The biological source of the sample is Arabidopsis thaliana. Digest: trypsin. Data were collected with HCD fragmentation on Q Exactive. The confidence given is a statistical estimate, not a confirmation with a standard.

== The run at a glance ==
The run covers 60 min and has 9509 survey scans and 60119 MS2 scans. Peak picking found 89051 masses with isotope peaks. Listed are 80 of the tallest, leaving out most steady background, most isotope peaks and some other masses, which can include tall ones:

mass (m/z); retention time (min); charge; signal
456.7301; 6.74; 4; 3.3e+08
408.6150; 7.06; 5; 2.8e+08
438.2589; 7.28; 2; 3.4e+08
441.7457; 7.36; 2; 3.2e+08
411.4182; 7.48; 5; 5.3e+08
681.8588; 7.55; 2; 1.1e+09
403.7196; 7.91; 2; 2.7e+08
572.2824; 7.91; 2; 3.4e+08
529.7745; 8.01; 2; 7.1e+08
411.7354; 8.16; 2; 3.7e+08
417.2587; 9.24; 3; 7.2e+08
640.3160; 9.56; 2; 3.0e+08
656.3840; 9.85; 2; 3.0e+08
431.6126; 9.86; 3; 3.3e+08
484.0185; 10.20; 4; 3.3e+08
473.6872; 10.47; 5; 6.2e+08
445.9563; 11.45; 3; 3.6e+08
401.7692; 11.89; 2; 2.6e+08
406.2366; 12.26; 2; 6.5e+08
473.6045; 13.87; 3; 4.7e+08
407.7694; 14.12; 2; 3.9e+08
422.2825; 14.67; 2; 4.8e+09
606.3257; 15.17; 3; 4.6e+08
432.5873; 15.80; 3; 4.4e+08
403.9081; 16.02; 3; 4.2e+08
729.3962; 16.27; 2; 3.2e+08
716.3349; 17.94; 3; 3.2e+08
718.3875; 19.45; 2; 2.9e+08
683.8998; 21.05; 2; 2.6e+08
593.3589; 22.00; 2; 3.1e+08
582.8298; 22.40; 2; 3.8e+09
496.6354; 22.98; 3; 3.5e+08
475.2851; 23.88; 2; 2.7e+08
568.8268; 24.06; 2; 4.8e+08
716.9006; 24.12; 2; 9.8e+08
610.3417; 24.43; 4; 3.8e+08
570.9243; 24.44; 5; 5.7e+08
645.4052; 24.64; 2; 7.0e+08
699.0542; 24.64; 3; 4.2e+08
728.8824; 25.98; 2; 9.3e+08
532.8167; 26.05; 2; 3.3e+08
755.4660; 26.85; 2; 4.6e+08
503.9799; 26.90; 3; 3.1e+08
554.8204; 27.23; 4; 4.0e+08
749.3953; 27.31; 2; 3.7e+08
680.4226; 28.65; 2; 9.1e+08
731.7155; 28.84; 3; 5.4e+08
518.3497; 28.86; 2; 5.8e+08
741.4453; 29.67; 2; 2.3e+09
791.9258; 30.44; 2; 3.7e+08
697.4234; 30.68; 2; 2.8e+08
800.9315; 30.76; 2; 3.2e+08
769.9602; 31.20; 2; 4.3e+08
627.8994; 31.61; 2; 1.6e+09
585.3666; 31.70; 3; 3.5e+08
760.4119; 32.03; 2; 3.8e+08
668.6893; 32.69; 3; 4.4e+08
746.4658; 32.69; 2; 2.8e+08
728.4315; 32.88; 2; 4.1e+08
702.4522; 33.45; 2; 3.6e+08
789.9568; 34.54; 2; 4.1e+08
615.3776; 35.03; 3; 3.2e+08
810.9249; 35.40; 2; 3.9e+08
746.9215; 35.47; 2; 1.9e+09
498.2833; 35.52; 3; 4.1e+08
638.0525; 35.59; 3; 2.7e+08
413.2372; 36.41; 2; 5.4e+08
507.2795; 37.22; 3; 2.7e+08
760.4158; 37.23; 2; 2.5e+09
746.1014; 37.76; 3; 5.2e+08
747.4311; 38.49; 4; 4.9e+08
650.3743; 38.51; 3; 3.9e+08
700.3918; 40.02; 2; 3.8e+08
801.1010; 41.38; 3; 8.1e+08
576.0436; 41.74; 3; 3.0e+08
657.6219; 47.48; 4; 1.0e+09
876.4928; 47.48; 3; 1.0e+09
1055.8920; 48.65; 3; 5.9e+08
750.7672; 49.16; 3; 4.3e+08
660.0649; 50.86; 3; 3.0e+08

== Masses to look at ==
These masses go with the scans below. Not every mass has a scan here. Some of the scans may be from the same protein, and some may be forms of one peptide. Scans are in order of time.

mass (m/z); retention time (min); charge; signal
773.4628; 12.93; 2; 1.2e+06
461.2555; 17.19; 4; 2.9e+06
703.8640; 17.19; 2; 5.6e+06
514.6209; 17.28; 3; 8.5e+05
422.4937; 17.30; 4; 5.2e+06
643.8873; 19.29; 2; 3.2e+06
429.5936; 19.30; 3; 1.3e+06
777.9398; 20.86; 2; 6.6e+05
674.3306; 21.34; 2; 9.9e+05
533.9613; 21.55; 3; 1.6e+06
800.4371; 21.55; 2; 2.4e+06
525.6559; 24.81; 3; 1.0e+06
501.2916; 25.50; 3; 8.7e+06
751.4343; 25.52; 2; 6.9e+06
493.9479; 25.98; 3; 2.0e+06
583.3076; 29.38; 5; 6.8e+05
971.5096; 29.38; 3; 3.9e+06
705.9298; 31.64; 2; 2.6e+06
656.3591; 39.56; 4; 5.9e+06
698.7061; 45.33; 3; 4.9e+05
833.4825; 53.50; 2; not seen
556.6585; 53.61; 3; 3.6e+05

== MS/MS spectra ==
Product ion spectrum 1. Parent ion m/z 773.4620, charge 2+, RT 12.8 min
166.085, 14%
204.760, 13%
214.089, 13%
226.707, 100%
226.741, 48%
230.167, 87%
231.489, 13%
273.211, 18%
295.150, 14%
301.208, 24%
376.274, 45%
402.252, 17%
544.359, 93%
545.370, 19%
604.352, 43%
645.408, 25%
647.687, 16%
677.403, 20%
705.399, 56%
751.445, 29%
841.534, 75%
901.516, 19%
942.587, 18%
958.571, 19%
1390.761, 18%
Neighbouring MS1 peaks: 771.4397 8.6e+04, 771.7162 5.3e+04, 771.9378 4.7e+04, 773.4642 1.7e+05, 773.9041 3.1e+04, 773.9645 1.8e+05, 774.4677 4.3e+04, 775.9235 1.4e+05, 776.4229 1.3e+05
Fragment matches:
376.274 y1 +K(tmt)
544.359 y3 +PA
645.408 y4 +T
841.534 y6 +PV
942.587 y7 +T
301.208 b1 +(tmt)-A
402.252 b2 +T
604.352 b4 +TT
705.399 b5 +T
901.516 b7 +PV
273.211 a1
677.403 a5
230.167 tag ion
545.370 y3 M+1
Possible identities:
1. (tmt)-ATTTTPVTPAK(tmt) (confidence 0.99)
Protein: Jacalin-related lectin 33 (JAL33, O04311)

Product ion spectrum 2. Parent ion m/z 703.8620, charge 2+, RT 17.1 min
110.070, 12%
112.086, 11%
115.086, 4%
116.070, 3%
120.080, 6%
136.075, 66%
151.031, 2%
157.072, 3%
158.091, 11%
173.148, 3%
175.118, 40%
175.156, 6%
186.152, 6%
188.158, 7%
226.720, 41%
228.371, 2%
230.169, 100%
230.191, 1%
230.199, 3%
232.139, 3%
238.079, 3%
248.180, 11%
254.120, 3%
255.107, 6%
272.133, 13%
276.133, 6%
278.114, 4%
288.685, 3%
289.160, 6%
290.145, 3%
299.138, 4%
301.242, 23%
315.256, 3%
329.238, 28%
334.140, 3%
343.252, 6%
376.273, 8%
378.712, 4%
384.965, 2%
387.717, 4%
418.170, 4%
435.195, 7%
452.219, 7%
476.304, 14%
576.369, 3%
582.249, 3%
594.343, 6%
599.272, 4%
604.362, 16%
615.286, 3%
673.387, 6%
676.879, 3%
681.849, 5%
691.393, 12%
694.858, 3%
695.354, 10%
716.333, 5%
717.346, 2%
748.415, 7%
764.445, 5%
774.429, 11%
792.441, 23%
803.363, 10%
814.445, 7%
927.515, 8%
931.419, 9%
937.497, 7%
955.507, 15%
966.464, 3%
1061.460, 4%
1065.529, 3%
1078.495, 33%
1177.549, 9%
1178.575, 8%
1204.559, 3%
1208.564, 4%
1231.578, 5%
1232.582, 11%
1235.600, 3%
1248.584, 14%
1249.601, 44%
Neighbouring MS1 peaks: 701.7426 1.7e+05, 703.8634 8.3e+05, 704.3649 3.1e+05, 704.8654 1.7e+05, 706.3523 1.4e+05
Fragment matches:
175.118 y1 +R
289.160 y2 +N
452.219 y3 +Y
615.286 y4 +Y
716.333 y5 +T
803.363 y6 +S
931.419 y7 +Q
1078.495 y8 +F
329.238 b1 +(tmt)-V
476.304 b2 +F
604.362 b3 +Q
691.393 b4 +S
792.441 b5 +T
955.507 b6 +Y
158.091 y1-NH3
272.133 y2-NH3
435.195 y3-NH3
1061.460 y8-NH3
673.387 b4-H2O
774.429 b5-H2O
937.497 b6-H2O
301.242 a1
576.369 a3
764.445 a5
927.515 a6
694.858 parent-H2O^2
695.354 parent-NH3^2
276.133 int. FQ
278.114 int. YN
112.086 R-NH3 immonium
120.080 F immonium
136.075 Y immonium
230.169 tag ion
717.346 y5 M+1
Possible identities:
1. (tmt)-VFQSTYYNR (confidence 0.99)
Protein: Probable aquaporin PIP2-6 (PIP2-6, Q9ZV07)

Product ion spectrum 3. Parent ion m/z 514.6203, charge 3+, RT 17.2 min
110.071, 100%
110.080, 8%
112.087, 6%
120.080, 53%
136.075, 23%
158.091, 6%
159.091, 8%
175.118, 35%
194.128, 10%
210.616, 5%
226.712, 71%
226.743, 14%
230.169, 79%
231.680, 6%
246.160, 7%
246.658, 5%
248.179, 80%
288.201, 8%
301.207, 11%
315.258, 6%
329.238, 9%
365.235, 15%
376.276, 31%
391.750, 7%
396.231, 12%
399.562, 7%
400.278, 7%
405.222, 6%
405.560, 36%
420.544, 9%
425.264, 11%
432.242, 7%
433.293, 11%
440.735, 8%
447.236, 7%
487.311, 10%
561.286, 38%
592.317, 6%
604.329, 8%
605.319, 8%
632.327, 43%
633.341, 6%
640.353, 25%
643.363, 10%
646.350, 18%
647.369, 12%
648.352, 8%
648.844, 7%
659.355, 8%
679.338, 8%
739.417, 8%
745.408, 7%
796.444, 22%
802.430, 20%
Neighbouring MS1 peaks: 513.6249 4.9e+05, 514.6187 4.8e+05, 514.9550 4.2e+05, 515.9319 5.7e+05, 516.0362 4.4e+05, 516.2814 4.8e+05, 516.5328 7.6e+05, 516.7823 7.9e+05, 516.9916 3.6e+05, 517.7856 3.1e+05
Fragment matches:
175.118 y1 +R
288.201 y2 +I
425.264 y3 +H
640.353 y5 +SQ
739.417 y6 +V
796.444 y7 +G
301.207 b1 +(tmt)-A
432.242 b2 +M
561.286 b3 +E
632.327 b4 +A
745.408 b5 +L
802.430 b6 +G
158.091 y1-NH3
604.329 a4
110.071 H immonium
112.087 R-NH3 immonium
230.169 tag ion
633.341 b4 M+1
Possible identities:
1. (tmt)-AMEALGVSQHIR via the M+1 peak (confidence 0.99)
Protein: Monooxygenase 2 (MO2, O81816)

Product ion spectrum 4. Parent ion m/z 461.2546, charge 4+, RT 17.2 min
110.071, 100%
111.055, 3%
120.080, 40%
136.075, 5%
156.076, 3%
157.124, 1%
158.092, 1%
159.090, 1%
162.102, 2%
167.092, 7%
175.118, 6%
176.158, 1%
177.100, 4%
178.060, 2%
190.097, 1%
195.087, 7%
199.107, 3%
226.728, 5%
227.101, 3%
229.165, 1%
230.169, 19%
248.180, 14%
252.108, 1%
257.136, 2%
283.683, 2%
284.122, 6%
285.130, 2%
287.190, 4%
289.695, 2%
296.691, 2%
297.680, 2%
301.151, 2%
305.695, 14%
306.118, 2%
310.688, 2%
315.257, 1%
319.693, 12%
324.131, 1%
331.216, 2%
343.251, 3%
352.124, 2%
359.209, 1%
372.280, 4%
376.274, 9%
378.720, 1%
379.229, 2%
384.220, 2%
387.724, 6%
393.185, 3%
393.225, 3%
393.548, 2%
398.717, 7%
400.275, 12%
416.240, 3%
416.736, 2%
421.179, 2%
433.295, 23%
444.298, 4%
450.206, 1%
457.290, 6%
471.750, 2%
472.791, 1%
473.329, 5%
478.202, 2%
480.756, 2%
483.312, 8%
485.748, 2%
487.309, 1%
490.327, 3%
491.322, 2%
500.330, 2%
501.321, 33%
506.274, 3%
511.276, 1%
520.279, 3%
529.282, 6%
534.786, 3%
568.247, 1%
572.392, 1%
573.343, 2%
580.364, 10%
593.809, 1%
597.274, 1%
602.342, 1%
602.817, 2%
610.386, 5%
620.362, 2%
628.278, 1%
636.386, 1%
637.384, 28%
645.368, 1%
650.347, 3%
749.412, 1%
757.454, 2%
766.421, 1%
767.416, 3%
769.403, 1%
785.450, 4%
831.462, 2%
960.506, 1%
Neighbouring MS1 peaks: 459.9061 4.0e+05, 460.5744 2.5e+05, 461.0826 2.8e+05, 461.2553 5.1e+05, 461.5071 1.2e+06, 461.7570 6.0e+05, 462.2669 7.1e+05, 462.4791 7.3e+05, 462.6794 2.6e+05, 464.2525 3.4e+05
Fragment matches:
376.274 y1 +K(tmt)
433.295 y2 +G
580.364 y3 +F
637.384 y4 +G
387.724 y5^2 +H
831.462 y6 +G
416.240 y6^2
960.506 y7 +E
480.756 y7^2
529.282 y8^2 +P
602.817 y9^2 +F
287.190 b1 +(tmt)-G
400.275 b2 +L
501.321 b3 +T
319.693 b4^2 +H
785.450 b5 +F
393.225 b5^2
506.274 b7^2 +PE
534.786 b8^2 +G
471.750 y7-H2O^2
520.279 y8-H2O^2
593.809 y9-H2O^2
769.403 y12-H2O^2
483.312 b3-H2O
310.688 b4-H2O^2
384.220 b5-H2O^2
372.280 a2
473.329 a3
757.454 a5
167.092 int. GH-CO
195.087 int. GH
199.107 int. PE-CO
227.101 int. PE
252.108 int. GHG
257.136 int. HF-CO
284.122 int. PEG
285.130 int. HF
306.118 int. EGH-H2O
324.131 int. EGH
421.179 int. PEGH
478.202 int. PEGHG
110.071 H immonium
120.080 F immonium
230.169 tag ion
416.736 y6^2 M+1
Possible identities:
1. (tmt)-GLTHFPEGHGFGK(tmt) (confidence 0.99)
Protein: Monooxygenase 2 (MO2, O81816)

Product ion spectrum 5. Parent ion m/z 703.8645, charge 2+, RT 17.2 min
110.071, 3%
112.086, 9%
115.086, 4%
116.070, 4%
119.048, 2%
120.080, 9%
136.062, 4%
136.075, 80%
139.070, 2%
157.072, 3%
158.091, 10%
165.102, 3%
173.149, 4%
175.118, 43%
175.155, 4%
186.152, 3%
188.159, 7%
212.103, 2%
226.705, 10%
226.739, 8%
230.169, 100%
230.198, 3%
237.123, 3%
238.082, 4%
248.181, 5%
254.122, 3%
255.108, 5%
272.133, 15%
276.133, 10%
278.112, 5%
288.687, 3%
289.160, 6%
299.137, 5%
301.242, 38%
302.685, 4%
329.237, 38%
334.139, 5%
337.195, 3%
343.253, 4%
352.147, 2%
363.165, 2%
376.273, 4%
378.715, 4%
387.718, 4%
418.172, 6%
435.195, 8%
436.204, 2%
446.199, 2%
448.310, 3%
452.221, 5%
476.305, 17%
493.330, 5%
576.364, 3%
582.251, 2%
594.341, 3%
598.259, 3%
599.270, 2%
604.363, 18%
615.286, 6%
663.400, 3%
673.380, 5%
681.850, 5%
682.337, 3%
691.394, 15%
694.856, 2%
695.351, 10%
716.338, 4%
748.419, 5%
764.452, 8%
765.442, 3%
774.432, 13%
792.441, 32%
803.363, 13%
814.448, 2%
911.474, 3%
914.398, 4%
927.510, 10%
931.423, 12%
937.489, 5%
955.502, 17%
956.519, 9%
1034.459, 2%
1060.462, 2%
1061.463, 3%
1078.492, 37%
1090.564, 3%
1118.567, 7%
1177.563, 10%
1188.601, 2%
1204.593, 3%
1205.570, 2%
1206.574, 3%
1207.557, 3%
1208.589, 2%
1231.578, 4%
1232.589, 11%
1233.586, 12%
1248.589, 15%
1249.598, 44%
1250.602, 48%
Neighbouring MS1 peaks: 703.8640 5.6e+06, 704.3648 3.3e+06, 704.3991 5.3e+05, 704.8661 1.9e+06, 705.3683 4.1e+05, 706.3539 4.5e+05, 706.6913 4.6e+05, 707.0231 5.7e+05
Same precursor as scan 2 and at about the same time. Recurring here: that scan's y1, y2, y3, y4, y5, y6, y7 and y8.
Fragment matches:
175.118 y1 +R
289.160 y2 +N
452.221 y3 +Y
615.286 y4 +Y
716.338 y5 +T
803.363 y6 +S
931.423 y7 +Q
1078.492 y8 +F
329.237 b1 +(tmt)-V
476.305 b2 +F
604.363 b3 +Q
691.394 b4 +S
792.441 b5 +T
955.502 b6 +Y
1118.567 b7 +Y
158.091 y1-NH3
272.133 y2-NH3
435.195 y3-NH3
598.259 y4-NH3
914.398 y7-NH3
1061.463 y8-NH3
673.380 b4-H2O
774.432 b5-H2O
937.489 b6-H2O
301.242 a1
448.310 a2
576.364 a3
663.400 a4
764.452 a5
927.510 a6
1090.564 a7
694.856 parent-H2O^2
695.351 parent-NH3^2
276.133 int. FQ
278.112 int. YN
334.139 int. STY-H2O
352.147 int. STY
363.165 int. FQS
112.086 R-NH3 immonium
120.080 F immonium
136.075 Y immonium
230.169 tag ion
436.204 y3-NH3 M+1
956.519 b6 M+1
Possible identities:
1. (tmt)-VFQSTYYNR (confidence 0.99)
Protein: Probable aquaporin PIP2-6 (PIP2-6, Q9ZV07)

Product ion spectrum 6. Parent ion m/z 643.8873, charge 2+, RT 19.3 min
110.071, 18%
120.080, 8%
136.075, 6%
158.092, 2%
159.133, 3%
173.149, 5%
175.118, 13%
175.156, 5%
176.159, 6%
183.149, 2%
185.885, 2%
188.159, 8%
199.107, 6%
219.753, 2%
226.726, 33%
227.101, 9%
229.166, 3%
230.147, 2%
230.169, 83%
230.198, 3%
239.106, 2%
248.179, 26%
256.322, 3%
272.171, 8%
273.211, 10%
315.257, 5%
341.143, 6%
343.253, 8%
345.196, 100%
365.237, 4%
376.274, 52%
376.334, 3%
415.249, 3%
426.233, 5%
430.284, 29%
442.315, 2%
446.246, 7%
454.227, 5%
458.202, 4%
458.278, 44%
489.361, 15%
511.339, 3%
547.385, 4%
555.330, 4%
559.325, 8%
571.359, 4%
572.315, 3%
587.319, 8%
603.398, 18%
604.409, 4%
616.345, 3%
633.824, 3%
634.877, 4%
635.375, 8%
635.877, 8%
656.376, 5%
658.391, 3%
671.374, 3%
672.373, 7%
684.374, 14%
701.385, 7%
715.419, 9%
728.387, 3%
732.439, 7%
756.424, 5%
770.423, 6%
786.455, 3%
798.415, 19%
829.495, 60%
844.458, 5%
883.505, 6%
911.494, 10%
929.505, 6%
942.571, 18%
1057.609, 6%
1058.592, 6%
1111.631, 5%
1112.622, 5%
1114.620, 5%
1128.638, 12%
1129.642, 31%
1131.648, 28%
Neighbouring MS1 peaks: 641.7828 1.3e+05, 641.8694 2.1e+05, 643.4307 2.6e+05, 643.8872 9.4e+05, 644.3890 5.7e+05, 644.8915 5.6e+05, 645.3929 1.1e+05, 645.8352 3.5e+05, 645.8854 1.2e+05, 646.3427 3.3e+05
Fragment matches:
376.274 y1 +K(tmt)
489.361 y2 +I
603.398 y3 +N
732.439 y4 +E
829.495 y5 +P
415.249 y5^2
942.571 y6 +L
345.196 b1 +(tmt)-D
458.278 b2 +L
555.330 b3 +P
684.374 b4 +E
798.415 b5 +N
911.494 b6 +I
715.419 y4-NH3
430.284 a2
656.376 a4
770.423 a5
883.505 a6
634.877 parent-H2O^2
635.375 parent-NH3^2
199.107 int. PE-CO
227.101 int. PE
341.143 int. PEN
454.227 int. LPEN
230.169 tag ion
604.409 y3 M+1
635.877 parent-NH3^2 M+1
Possible identities:
1. (tmt)-DLPENIK(tmt) (confidence 0.99)
Protein: Monooxygenase 2 (MO2, O81816)

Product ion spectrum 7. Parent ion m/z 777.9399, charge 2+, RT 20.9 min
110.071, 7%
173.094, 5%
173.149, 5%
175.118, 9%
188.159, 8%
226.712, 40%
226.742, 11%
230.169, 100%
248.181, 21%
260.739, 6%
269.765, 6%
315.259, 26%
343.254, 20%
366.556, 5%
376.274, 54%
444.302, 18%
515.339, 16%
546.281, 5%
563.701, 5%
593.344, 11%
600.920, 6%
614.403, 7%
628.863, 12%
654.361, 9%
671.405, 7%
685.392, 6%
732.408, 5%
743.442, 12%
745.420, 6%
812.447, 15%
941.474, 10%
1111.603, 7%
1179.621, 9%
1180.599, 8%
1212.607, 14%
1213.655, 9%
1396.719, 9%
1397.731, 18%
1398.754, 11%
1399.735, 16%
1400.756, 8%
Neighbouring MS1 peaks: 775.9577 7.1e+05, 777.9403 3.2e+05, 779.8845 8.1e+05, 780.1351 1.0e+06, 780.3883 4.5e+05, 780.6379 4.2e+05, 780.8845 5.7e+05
Fragment matches:
376.274 y1 +K(tmt)
654.361 y3 +YD
812.447 y5 +GT
941.474 y6 +E
1111.603 y8 +AV
1212.607 y9 +T
343.254 b1 +(tmt)-I
444.302 b2 +T
515.339 b3 +A
614.403 b4 +V
743.442 b5 +E
1179.621 b9
315.259 a1
230.169 tag ion
Possible identities:
1. (tmt)-ITAVEGTYDK(tmt) (confidence 0.99)
Protein: Jacalin-related lectin 33 (JAL33, O04311) (or a close relative)

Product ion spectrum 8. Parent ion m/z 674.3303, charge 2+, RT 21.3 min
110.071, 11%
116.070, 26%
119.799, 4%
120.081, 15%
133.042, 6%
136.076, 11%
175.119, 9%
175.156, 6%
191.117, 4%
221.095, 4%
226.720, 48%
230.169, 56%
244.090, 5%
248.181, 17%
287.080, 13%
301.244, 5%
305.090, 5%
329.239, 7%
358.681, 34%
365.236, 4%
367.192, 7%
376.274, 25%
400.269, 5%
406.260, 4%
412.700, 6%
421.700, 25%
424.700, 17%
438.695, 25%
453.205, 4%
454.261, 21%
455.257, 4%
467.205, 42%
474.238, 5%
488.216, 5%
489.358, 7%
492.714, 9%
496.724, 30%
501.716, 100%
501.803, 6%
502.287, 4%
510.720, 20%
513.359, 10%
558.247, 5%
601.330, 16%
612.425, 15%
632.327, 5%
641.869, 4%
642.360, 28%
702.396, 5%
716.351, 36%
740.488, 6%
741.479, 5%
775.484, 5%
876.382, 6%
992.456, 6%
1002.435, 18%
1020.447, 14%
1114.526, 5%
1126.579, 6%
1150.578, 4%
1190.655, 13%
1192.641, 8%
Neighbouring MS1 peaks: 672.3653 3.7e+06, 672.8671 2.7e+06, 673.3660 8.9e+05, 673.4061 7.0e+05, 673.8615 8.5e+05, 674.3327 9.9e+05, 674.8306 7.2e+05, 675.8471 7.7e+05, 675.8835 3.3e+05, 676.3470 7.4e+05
Fragment matches:
116.070 y1 +P
454.261 b2 +(tmt)-SH
601.330 b3 +F
716.351 b4 +D
876.382 b5 +C(cam)
438.695 b5^2
467.205 b6^2 +G
1020.447 b7 +S
510.720 b7^2
1002.435 b7-H2O
501.716 b7-H2O^2
558.247 b8-H2O^2
992.456 a7
287.080 int. C(cam)GS-H2O
305.090 int. C(cam)GS
110.071 H immonium
120.081 F immonium
133.042 C(cam) immonium
230.169 tag ion
455.257 b2 M+1
Possible identities:
1. (tmt)-SHFDC(cam)GSLVP (confidence 0.90)
Protein: Monooxygenase 2 (MO2, O81816)

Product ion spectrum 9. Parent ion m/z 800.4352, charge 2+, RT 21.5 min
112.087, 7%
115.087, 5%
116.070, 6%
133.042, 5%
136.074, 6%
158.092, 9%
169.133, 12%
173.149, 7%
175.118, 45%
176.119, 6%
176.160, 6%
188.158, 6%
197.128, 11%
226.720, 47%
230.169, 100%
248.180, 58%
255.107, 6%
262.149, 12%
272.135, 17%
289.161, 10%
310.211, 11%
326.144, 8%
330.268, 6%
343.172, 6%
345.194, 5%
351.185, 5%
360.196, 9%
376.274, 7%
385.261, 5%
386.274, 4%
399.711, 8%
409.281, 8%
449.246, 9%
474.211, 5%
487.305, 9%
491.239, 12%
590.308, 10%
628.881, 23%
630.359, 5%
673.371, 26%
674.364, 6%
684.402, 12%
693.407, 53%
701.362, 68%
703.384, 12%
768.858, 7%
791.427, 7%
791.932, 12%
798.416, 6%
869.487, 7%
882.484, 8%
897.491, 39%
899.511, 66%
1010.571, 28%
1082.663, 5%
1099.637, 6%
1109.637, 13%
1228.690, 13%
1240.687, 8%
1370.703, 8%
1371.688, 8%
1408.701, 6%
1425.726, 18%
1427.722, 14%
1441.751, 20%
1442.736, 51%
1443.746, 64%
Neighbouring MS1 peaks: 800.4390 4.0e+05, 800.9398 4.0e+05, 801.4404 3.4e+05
Fragment matches:
175.118 y1 +R
289.161 y2 +N
360.196 y3 +A
491.239 y4 +M
590.308 y5 +V
703.384 y6 +I
899.511 y8 +PV
628.881 y9^2 +K(tmt)
693.407 y10^2 +E
701.362 b4
798.416 b5 +P
897.491 b6 +V
449.246 b6^2
1010.571 b7 +I
1109.637 b8 +V
1240.687 b9 +M
158.092 y1-NH3
272.135 y2-NH3
343.172 y3-NH3
474.211 y4-NH3
882.484 y8-NH3
684.402 y10-H2O^2
673.371 a4
869.487 a6
791.427 parent-H2O^2
791.932 parent-NH3^2
169.133 int. PV-CO
197.128 int. PV
310.211 int. PVI
409.281 int. PVIV
487.305 int. EK(tmt)
112.087 R-NH3 immonium
230.169 tag ion
176.119 y1 M+1
674.364 a4 M+1
Possible identities:
1. (ac)-GDEK(tmt)PVIVMANR (confidence 0.99)
Protein: Protein CONTINUOUS VASCULAR RING 1 (COV1, F4IUE7)

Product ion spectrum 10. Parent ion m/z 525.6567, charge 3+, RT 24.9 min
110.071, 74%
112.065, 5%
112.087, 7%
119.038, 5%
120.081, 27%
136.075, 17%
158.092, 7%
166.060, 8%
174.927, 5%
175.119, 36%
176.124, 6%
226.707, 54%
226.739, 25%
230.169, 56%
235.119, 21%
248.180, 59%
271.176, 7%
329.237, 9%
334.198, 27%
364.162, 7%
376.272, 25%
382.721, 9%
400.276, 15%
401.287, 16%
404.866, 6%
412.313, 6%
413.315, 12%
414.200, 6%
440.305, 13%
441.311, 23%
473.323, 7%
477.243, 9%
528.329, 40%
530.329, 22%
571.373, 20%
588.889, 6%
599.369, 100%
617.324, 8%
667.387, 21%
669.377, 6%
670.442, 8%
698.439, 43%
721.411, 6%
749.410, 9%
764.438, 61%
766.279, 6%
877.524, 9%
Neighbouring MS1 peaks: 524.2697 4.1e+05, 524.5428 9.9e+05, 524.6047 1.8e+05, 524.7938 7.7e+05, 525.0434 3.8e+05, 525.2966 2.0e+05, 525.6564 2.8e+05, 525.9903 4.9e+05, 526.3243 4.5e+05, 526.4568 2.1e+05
Fragment matches:
175.119 y1 +R
401.287 y3 +II
530.329 y4 +E
667.387 y5 +H
334.198 y5^2
764.438 y6 +P
382.721 y6^2
877.524 y7 +L
329.237 b1 +(tmt)-V
400.276 b2 +A
528.329 b4 +AG
599.369 b5 +A
698.439 b6 +V
158.092 y1-NH3
271.176 y2-NH3
571.373 a5
670.442 a6
235.119 int. PH
364.162 int. PHE
477.243 int. LPHE
110.071 H immonium
112.087 R-NH3 immonium
230.169 tag ion
176.124 y1 M+1
Possible identities:
1. (tmt)-VAAGAVLPHEIIR (confidence 0.99)
Protein: von Willebrand factor, type A (AXX17_At5g12620, A0A178ULZ8)

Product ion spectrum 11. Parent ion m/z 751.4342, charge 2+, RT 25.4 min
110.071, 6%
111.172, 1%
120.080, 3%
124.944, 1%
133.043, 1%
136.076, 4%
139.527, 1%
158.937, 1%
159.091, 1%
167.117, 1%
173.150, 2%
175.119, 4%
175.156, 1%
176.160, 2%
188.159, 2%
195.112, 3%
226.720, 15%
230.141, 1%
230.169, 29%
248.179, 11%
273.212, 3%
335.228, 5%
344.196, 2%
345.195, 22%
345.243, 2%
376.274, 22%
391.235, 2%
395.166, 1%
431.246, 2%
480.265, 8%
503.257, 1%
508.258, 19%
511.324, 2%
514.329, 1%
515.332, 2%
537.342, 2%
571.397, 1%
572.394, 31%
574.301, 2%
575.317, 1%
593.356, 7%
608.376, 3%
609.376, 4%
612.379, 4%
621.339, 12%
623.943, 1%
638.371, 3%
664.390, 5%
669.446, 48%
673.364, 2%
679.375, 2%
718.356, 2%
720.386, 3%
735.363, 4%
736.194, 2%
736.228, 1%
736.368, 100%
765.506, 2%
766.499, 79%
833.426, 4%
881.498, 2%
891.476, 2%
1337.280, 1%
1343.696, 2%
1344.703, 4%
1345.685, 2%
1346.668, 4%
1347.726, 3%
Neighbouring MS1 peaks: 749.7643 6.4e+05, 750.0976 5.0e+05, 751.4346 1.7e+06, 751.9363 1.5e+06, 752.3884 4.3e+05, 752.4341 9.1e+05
Fragment matches:
376.274 y1 +K(tmt)
572.394 y3 +PV
669.446 y4 +P
335.228 y4^2
766.499 y5 +P
345.195 b1 +(tmt)-D
508.258 b2 +Y
621.339 b3 +L
736.368 b4 +D
833.426 b5 +P
718.356 b4-H2O
480.265 a2
167.117 int. PP-CO
195.112 int. PP
391.235 int. PPPV
136.076 Y immonium
230.169 tag ion
Possible identities:
1. (tmt)-DYLDPPPVK(tmt) (confidence 0.99)
Protein: Probable aquaporin PIP2-6 (PIP2-6, Q9ZV07)

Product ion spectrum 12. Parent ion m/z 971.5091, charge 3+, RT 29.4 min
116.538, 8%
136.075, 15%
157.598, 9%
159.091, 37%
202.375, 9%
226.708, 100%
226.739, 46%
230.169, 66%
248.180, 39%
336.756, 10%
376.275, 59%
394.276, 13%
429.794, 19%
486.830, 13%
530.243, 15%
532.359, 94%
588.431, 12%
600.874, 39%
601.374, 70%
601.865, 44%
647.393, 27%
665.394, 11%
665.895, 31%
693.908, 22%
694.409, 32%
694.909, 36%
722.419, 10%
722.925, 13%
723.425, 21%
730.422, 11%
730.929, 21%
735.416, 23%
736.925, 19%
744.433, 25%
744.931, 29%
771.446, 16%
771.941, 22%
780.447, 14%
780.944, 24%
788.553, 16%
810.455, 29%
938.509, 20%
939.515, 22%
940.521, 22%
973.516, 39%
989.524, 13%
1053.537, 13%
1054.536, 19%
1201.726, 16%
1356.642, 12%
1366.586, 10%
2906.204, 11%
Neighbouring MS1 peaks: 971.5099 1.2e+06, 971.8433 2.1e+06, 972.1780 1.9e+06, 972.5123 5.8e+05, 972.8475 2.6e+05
Fragment matches:
376.275 y1 +K(tmt)
532.359 y3 +GV
647.393 y4 +D
810.455 y5 +Y
938.509 y7 +GA
1053.537 y8 +D
394.276 b3^2 +(tmt)-K(tmt)LS
429.794 b4^2 +A
600.874 b8^2
665.394 b9^2 +E
693.908 b10^2 +G
744.433 b11^2 +T
735.416 b11-H2O^2
771.446 b12-NH3^2
136.075 Y immonium
159.091 W immonium
230.169 tag ion
694.409 b10^2 M+1
694.909 b10^2 M+2
744.931 b11^2 M+1
771.941 b12-NH3^2 M+1
939.515 y7 M+1
940.521 y7 M+2
Possible identities:
1. (tmt)-K(tmt)LSAIGGDEGTAWDDGAYDGVK(tmt) (confidence 0.99)
Protein: Jacalin-related lectin 33 (JAL33, O04311)

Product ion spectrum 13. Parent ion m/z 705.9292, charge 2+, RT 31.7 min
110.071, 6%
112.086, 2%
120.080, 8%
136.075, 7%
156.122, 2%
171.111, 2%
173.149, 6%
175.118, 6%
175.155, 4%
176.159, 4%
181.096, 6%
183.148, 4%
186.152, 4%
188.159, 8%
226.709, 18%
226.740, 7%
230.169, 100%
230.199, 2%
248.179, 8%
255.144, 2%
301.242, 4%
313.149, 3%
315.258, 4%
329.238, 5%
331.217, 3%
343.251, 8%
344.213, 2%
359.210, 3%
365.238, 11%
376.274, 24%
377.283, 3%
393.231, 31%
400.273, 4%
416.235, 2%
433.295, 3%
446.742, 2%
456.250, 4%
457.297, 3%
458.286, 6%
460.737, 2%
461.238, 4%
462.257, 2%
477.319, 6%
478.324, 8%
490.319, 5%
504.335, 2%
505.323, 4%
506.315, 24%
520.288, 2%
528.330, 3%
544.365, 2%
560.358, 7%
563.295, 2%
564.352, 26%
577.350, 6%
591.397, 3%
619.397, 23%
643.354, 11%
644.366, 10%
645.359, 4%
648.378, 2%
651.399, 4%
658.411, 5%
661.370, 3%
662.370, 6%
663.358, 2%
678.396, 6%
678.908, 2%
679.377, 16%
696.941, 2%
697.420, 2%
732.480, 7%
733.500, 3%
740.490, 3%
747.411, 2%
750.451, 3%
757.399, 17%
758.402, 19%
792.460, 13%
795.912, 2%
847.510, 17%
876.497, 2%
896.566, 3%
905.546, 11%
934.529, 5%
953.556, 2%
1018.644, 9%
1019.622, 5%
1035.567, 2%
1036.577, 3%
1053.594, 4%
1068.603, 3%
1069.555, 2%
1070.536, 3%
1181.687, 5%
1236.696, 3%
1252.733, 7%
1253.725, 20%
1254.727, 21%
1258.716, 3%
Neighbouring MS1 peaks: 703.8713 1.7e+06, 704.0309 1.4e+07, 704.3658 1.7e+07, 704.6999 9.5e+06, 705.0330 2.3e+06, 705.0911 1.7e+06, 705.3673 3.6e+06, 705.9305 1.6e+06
Fragment matches:
376.274 y1 +K(tmt)
477.319 y2 +T
564.352 y3 +S
679.377 y4 +D
792.460 y5 +L
905.546 y6 +L
393.231 b1 +(tmt)-Y
506.315 b2 +L
619.397 b3 +L
732.480 b4 +L
847.510 b5 +D
934.529 b6 +S
661.370 y4-H2O
365.238 a1
478.324 a2
591.397 a3
697.420 parent-NH3^2
136.075 Y immonium
230.169 tag ion
377.283 y1 M+1
Possible identities:
1. (tmt)-YLLLDSTK(tmt) (confidence 0.99)
Protein: hypothetical protein (AT9943_LOCUS21293, A0A7G2FDM0)

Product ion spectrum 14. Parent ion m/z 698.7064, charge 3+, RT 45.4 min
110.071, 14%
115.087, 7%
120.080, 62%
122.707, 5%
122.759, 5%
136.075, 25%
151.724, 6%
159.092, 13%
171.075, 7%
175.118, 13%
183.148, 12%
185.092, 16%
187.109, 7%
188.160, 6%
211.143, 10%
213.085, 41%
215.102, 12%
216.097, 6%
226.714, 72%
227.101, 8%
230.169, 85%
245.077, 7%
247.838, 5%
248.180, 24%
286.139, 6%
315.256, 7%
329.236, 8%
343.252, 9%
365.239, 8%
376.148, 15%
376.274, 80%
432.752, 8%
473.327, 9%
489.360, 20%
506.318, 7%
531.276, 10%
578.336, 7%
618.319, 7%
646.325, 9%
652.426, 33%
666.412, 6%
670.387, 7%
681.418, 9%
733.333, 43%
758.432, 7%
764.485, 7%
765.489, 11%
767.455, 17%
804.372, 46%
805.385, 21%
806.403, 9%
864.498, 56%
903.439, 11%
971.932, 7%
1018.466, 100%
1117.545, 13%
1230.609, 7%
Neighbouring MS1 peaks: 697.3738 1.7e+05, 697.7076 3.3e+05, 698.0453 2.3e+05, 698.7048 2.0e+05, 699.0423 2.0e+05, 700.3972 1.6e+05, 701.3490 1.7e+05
Fragment matches:
376.274 y1 +K(tmt)
489.360 y2 +L
652.426 y3 +Y
767.455 y4 +D
864.498 y5 +P
432.752 y5^2
531.276 b2 +(tmt)-WD
618.319 b3 +S
733.333 b4 +D
804.372 b5 +A
903.439 b6 +V
1018.466 b7 +D
1117.545 b8 +V
1230.609 b9 +L
183.148 int. LP-CO
185.092 int. PD-CO
187.109 int. VD-CO
211.143 int. LP
213.085 int. PD
215.102 int. VD
286.139 int. DAV
376.148 int. PDY
136.075 Y immonium
159.092 W immonium
230.169 tag ion
805.385 b5 M+1
Possible identities:
1. (tmt)-WDSDAVDVLPDYLK(tmt) (confidence 0.99)
Protein: Dolabella-3,7-dien-18-ol synthase TPS06 (TPS06, Q84UU9)

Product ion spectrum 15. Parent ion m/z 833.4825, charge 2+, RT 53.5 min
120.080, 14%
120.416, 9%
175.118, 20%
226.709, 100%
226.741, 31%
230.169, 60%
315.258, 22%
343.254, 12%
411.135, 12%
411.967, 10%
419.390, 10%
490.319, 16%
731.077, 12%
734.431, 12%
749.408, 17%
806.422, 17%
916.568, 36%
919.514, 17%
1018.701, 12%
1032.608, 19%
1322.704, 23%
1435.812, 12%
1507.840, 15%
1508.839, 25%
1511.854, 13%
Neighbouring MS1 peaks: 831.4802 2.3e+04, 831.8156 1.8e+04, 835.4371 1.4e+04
Fragment matches:
175.118 y1 +R
916.568 y8
1322.704 y12
343.254 b1 +(tmt)-I
490.319 b2 +F
749.408 b5 +GSD
806.422 b6 +G
919.514 b7 +L
1032.608 b8 +I
315.258 a1
120.080 F immonium
230.169 tag ion
Possible identities:
1. (tmt)-IFGSDGLIITMLR via the M+1 peak (confidence 0.99)
Protein: Jacalin-related lectin 33 (JAL33, O04311)

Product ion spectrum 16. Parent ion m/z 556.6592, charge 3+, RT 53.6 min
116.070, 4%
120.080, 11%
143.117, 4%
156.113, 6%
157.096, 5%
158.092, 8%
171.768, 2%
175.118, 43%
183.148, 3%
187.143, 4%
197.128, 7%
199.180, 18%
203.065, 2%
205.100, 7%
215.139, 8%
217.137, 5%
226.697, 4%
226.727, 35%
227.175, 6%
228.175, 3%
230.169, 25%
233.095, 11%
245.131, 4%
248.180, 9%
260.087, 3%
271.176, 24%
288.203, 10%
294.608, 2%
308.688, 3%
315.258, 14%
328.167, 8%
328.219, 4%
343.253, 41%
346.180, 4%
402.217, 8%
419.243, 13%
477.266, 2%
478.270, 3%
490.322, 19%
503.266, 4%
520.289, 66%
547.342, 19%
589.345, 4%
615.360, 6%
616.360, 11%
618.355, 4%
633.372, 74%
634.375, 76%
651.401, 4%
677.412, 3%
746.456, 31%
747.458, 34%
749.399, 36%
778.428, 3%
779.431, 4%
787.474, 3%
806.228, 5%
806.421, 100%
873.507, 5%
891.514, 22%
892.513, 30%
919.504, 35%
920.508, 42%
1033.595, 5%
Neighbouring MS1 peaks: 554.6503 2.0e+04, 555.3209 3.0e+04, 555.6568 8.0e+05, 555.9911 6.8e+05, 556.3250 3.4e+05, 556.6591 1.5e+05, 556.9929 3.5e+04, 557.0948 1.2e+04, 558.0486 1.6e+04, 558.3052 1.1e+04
Fragment matches:
175.118 y1 +R
288.203 y2 +L
419.243 y3 +M
520.289 y4 +T
633.372 y5 +I
746.456 y6 +I
343.253 b1 +(tmt)-I
490.322 b2 +F
547.342 b3 +G
634.375 b4 +S
749.399 b5 +D
806.421 b6 +G
919.504 b7 +L
158.092 y1-NH3
271.176 y2-NH3
402.217 y3-NH3
503.266 y4-NH3
615.360 y5-H2O
616.360 b4-H2O
315.258 a1
778.428 a6
891.514 a7
187.143 int. IT-CO
197.128 int. IT-H2O
199.180 int. LI-CO
203.065 int. SD
205.100 int. FG
215.139 int. IT
217.137 int. ML-CO
227.175 int. LI
233.095 int. TM
245.131 int. ML
260.087 int. GSD
328.167 int. ITM-H2O
328.219 int. IIT
346.180 int. ITM
120.080 F immonium
230.169 tag ion
747.458 y6 M+1
779.431 a6 M+1
892.513 a7 M+1
920.508 b7 M+1
Possible identities:
1. (tmt)-IFGSDGLIITMLR via the M+3 peak (confidence 0.99)
Protein: Jacalin-related lectin 33 (JAL33, O04311)

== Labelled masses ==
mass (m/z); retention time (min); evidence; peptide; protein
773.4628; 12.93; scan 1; (tmt)-ATTTTPVTPAK(tmt); JAL33
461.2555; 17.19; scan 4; (tmt)-GLTHFPEGHGFGK(tmt); MO2
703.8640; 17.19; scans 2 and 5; (tmt)-VFQSTYYNR; PIP2-6
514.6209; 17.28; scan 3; (tmt)-AMEALGVSQHIR via the M+1 peak; MO2
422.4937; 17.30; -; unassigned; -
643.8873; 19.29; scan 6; (tmt)-DLPENIK(tmt); MO2
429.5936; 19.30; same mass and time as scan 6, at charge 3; (tmt)-DLPENIK(tmt); MO2
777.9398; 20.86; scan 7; (tmt)-ITAVEGTYDK(tmt); JAL33 (or a close relative)
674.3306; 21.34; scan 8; (tmt)-SHFDC(cam)GSLVP; MO2
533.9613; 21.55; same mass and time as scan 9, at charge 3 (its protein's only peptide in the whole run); (ac)-GDEK(tmt)PVIVMANR; COV1 (rests on one peptide)
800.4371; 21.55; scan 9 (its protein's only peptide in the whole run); (ac)-GDEK(tmt)PVIVMANR; COV1 (rests on one peptide)
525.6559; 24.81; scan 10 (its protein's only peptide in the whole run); (tmt)-VAAGAVLPHEIIR; von Willebrand factor, type A (A0A178ULZ8) (rests on one peptide)
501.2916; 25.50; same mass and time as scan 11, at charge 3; (tmt)-DYLDPPPVK(tmt); PIP2-6
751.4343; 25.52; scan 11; (tmt)-DYLDPPPVK(tmt); PIP2-6
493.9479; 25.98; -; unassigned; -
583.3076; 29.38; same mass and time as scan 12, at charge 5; (tmt)-K(tmt)LSAIGGDEGTAWDDGAYDGVK(tmt); JAL33
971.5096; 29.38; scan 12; (tmt)-K(tmt)LSAIGGDEGTAWDDGAYDGVK(tmt); JAL33
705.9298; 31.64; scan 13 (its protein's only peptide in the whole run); (tmt)-YLLLDSTK(tmt); hypothetical protein (A0A7G2FDM0) (rests on one peptide)
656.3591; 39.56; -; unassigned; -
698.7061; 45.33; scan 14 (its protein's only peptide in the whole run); (tmt)-WDSDAVDVLPDYLK(tmt); TPS06 (rests on one peptide)
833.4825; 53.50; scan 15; (tmt)-IFGSDGLIITMLR via the M+1 peak; JAL33
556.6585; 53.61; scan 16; (tmt)-IFGSDGLIITMLR via the M+3 peak; JAL33

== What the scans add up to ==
- Scans 1, 7, 12, 15 and 16: 4 peptides of Jacalin-related lectin 33 (JAL33, O04311). These scans cover residues 145-177 and 227-249 of its 300 residues. 1 of the peptides could also come from a close relative.
- Scans 2, 5 and 11: 2 peptides of Probable aquaporin PIP2-6 (PIP2-6, Q9ZV07). These scans cover residues 16-24 and 144-152 of its 289 residues.
- Scans 3, 4, 6 and 8: 4 peptides of Monooxygenase 2 (MO2, O81816). These scans cover residues 57-68, 182-194, 246-252 and 398-407 of its 407 residues.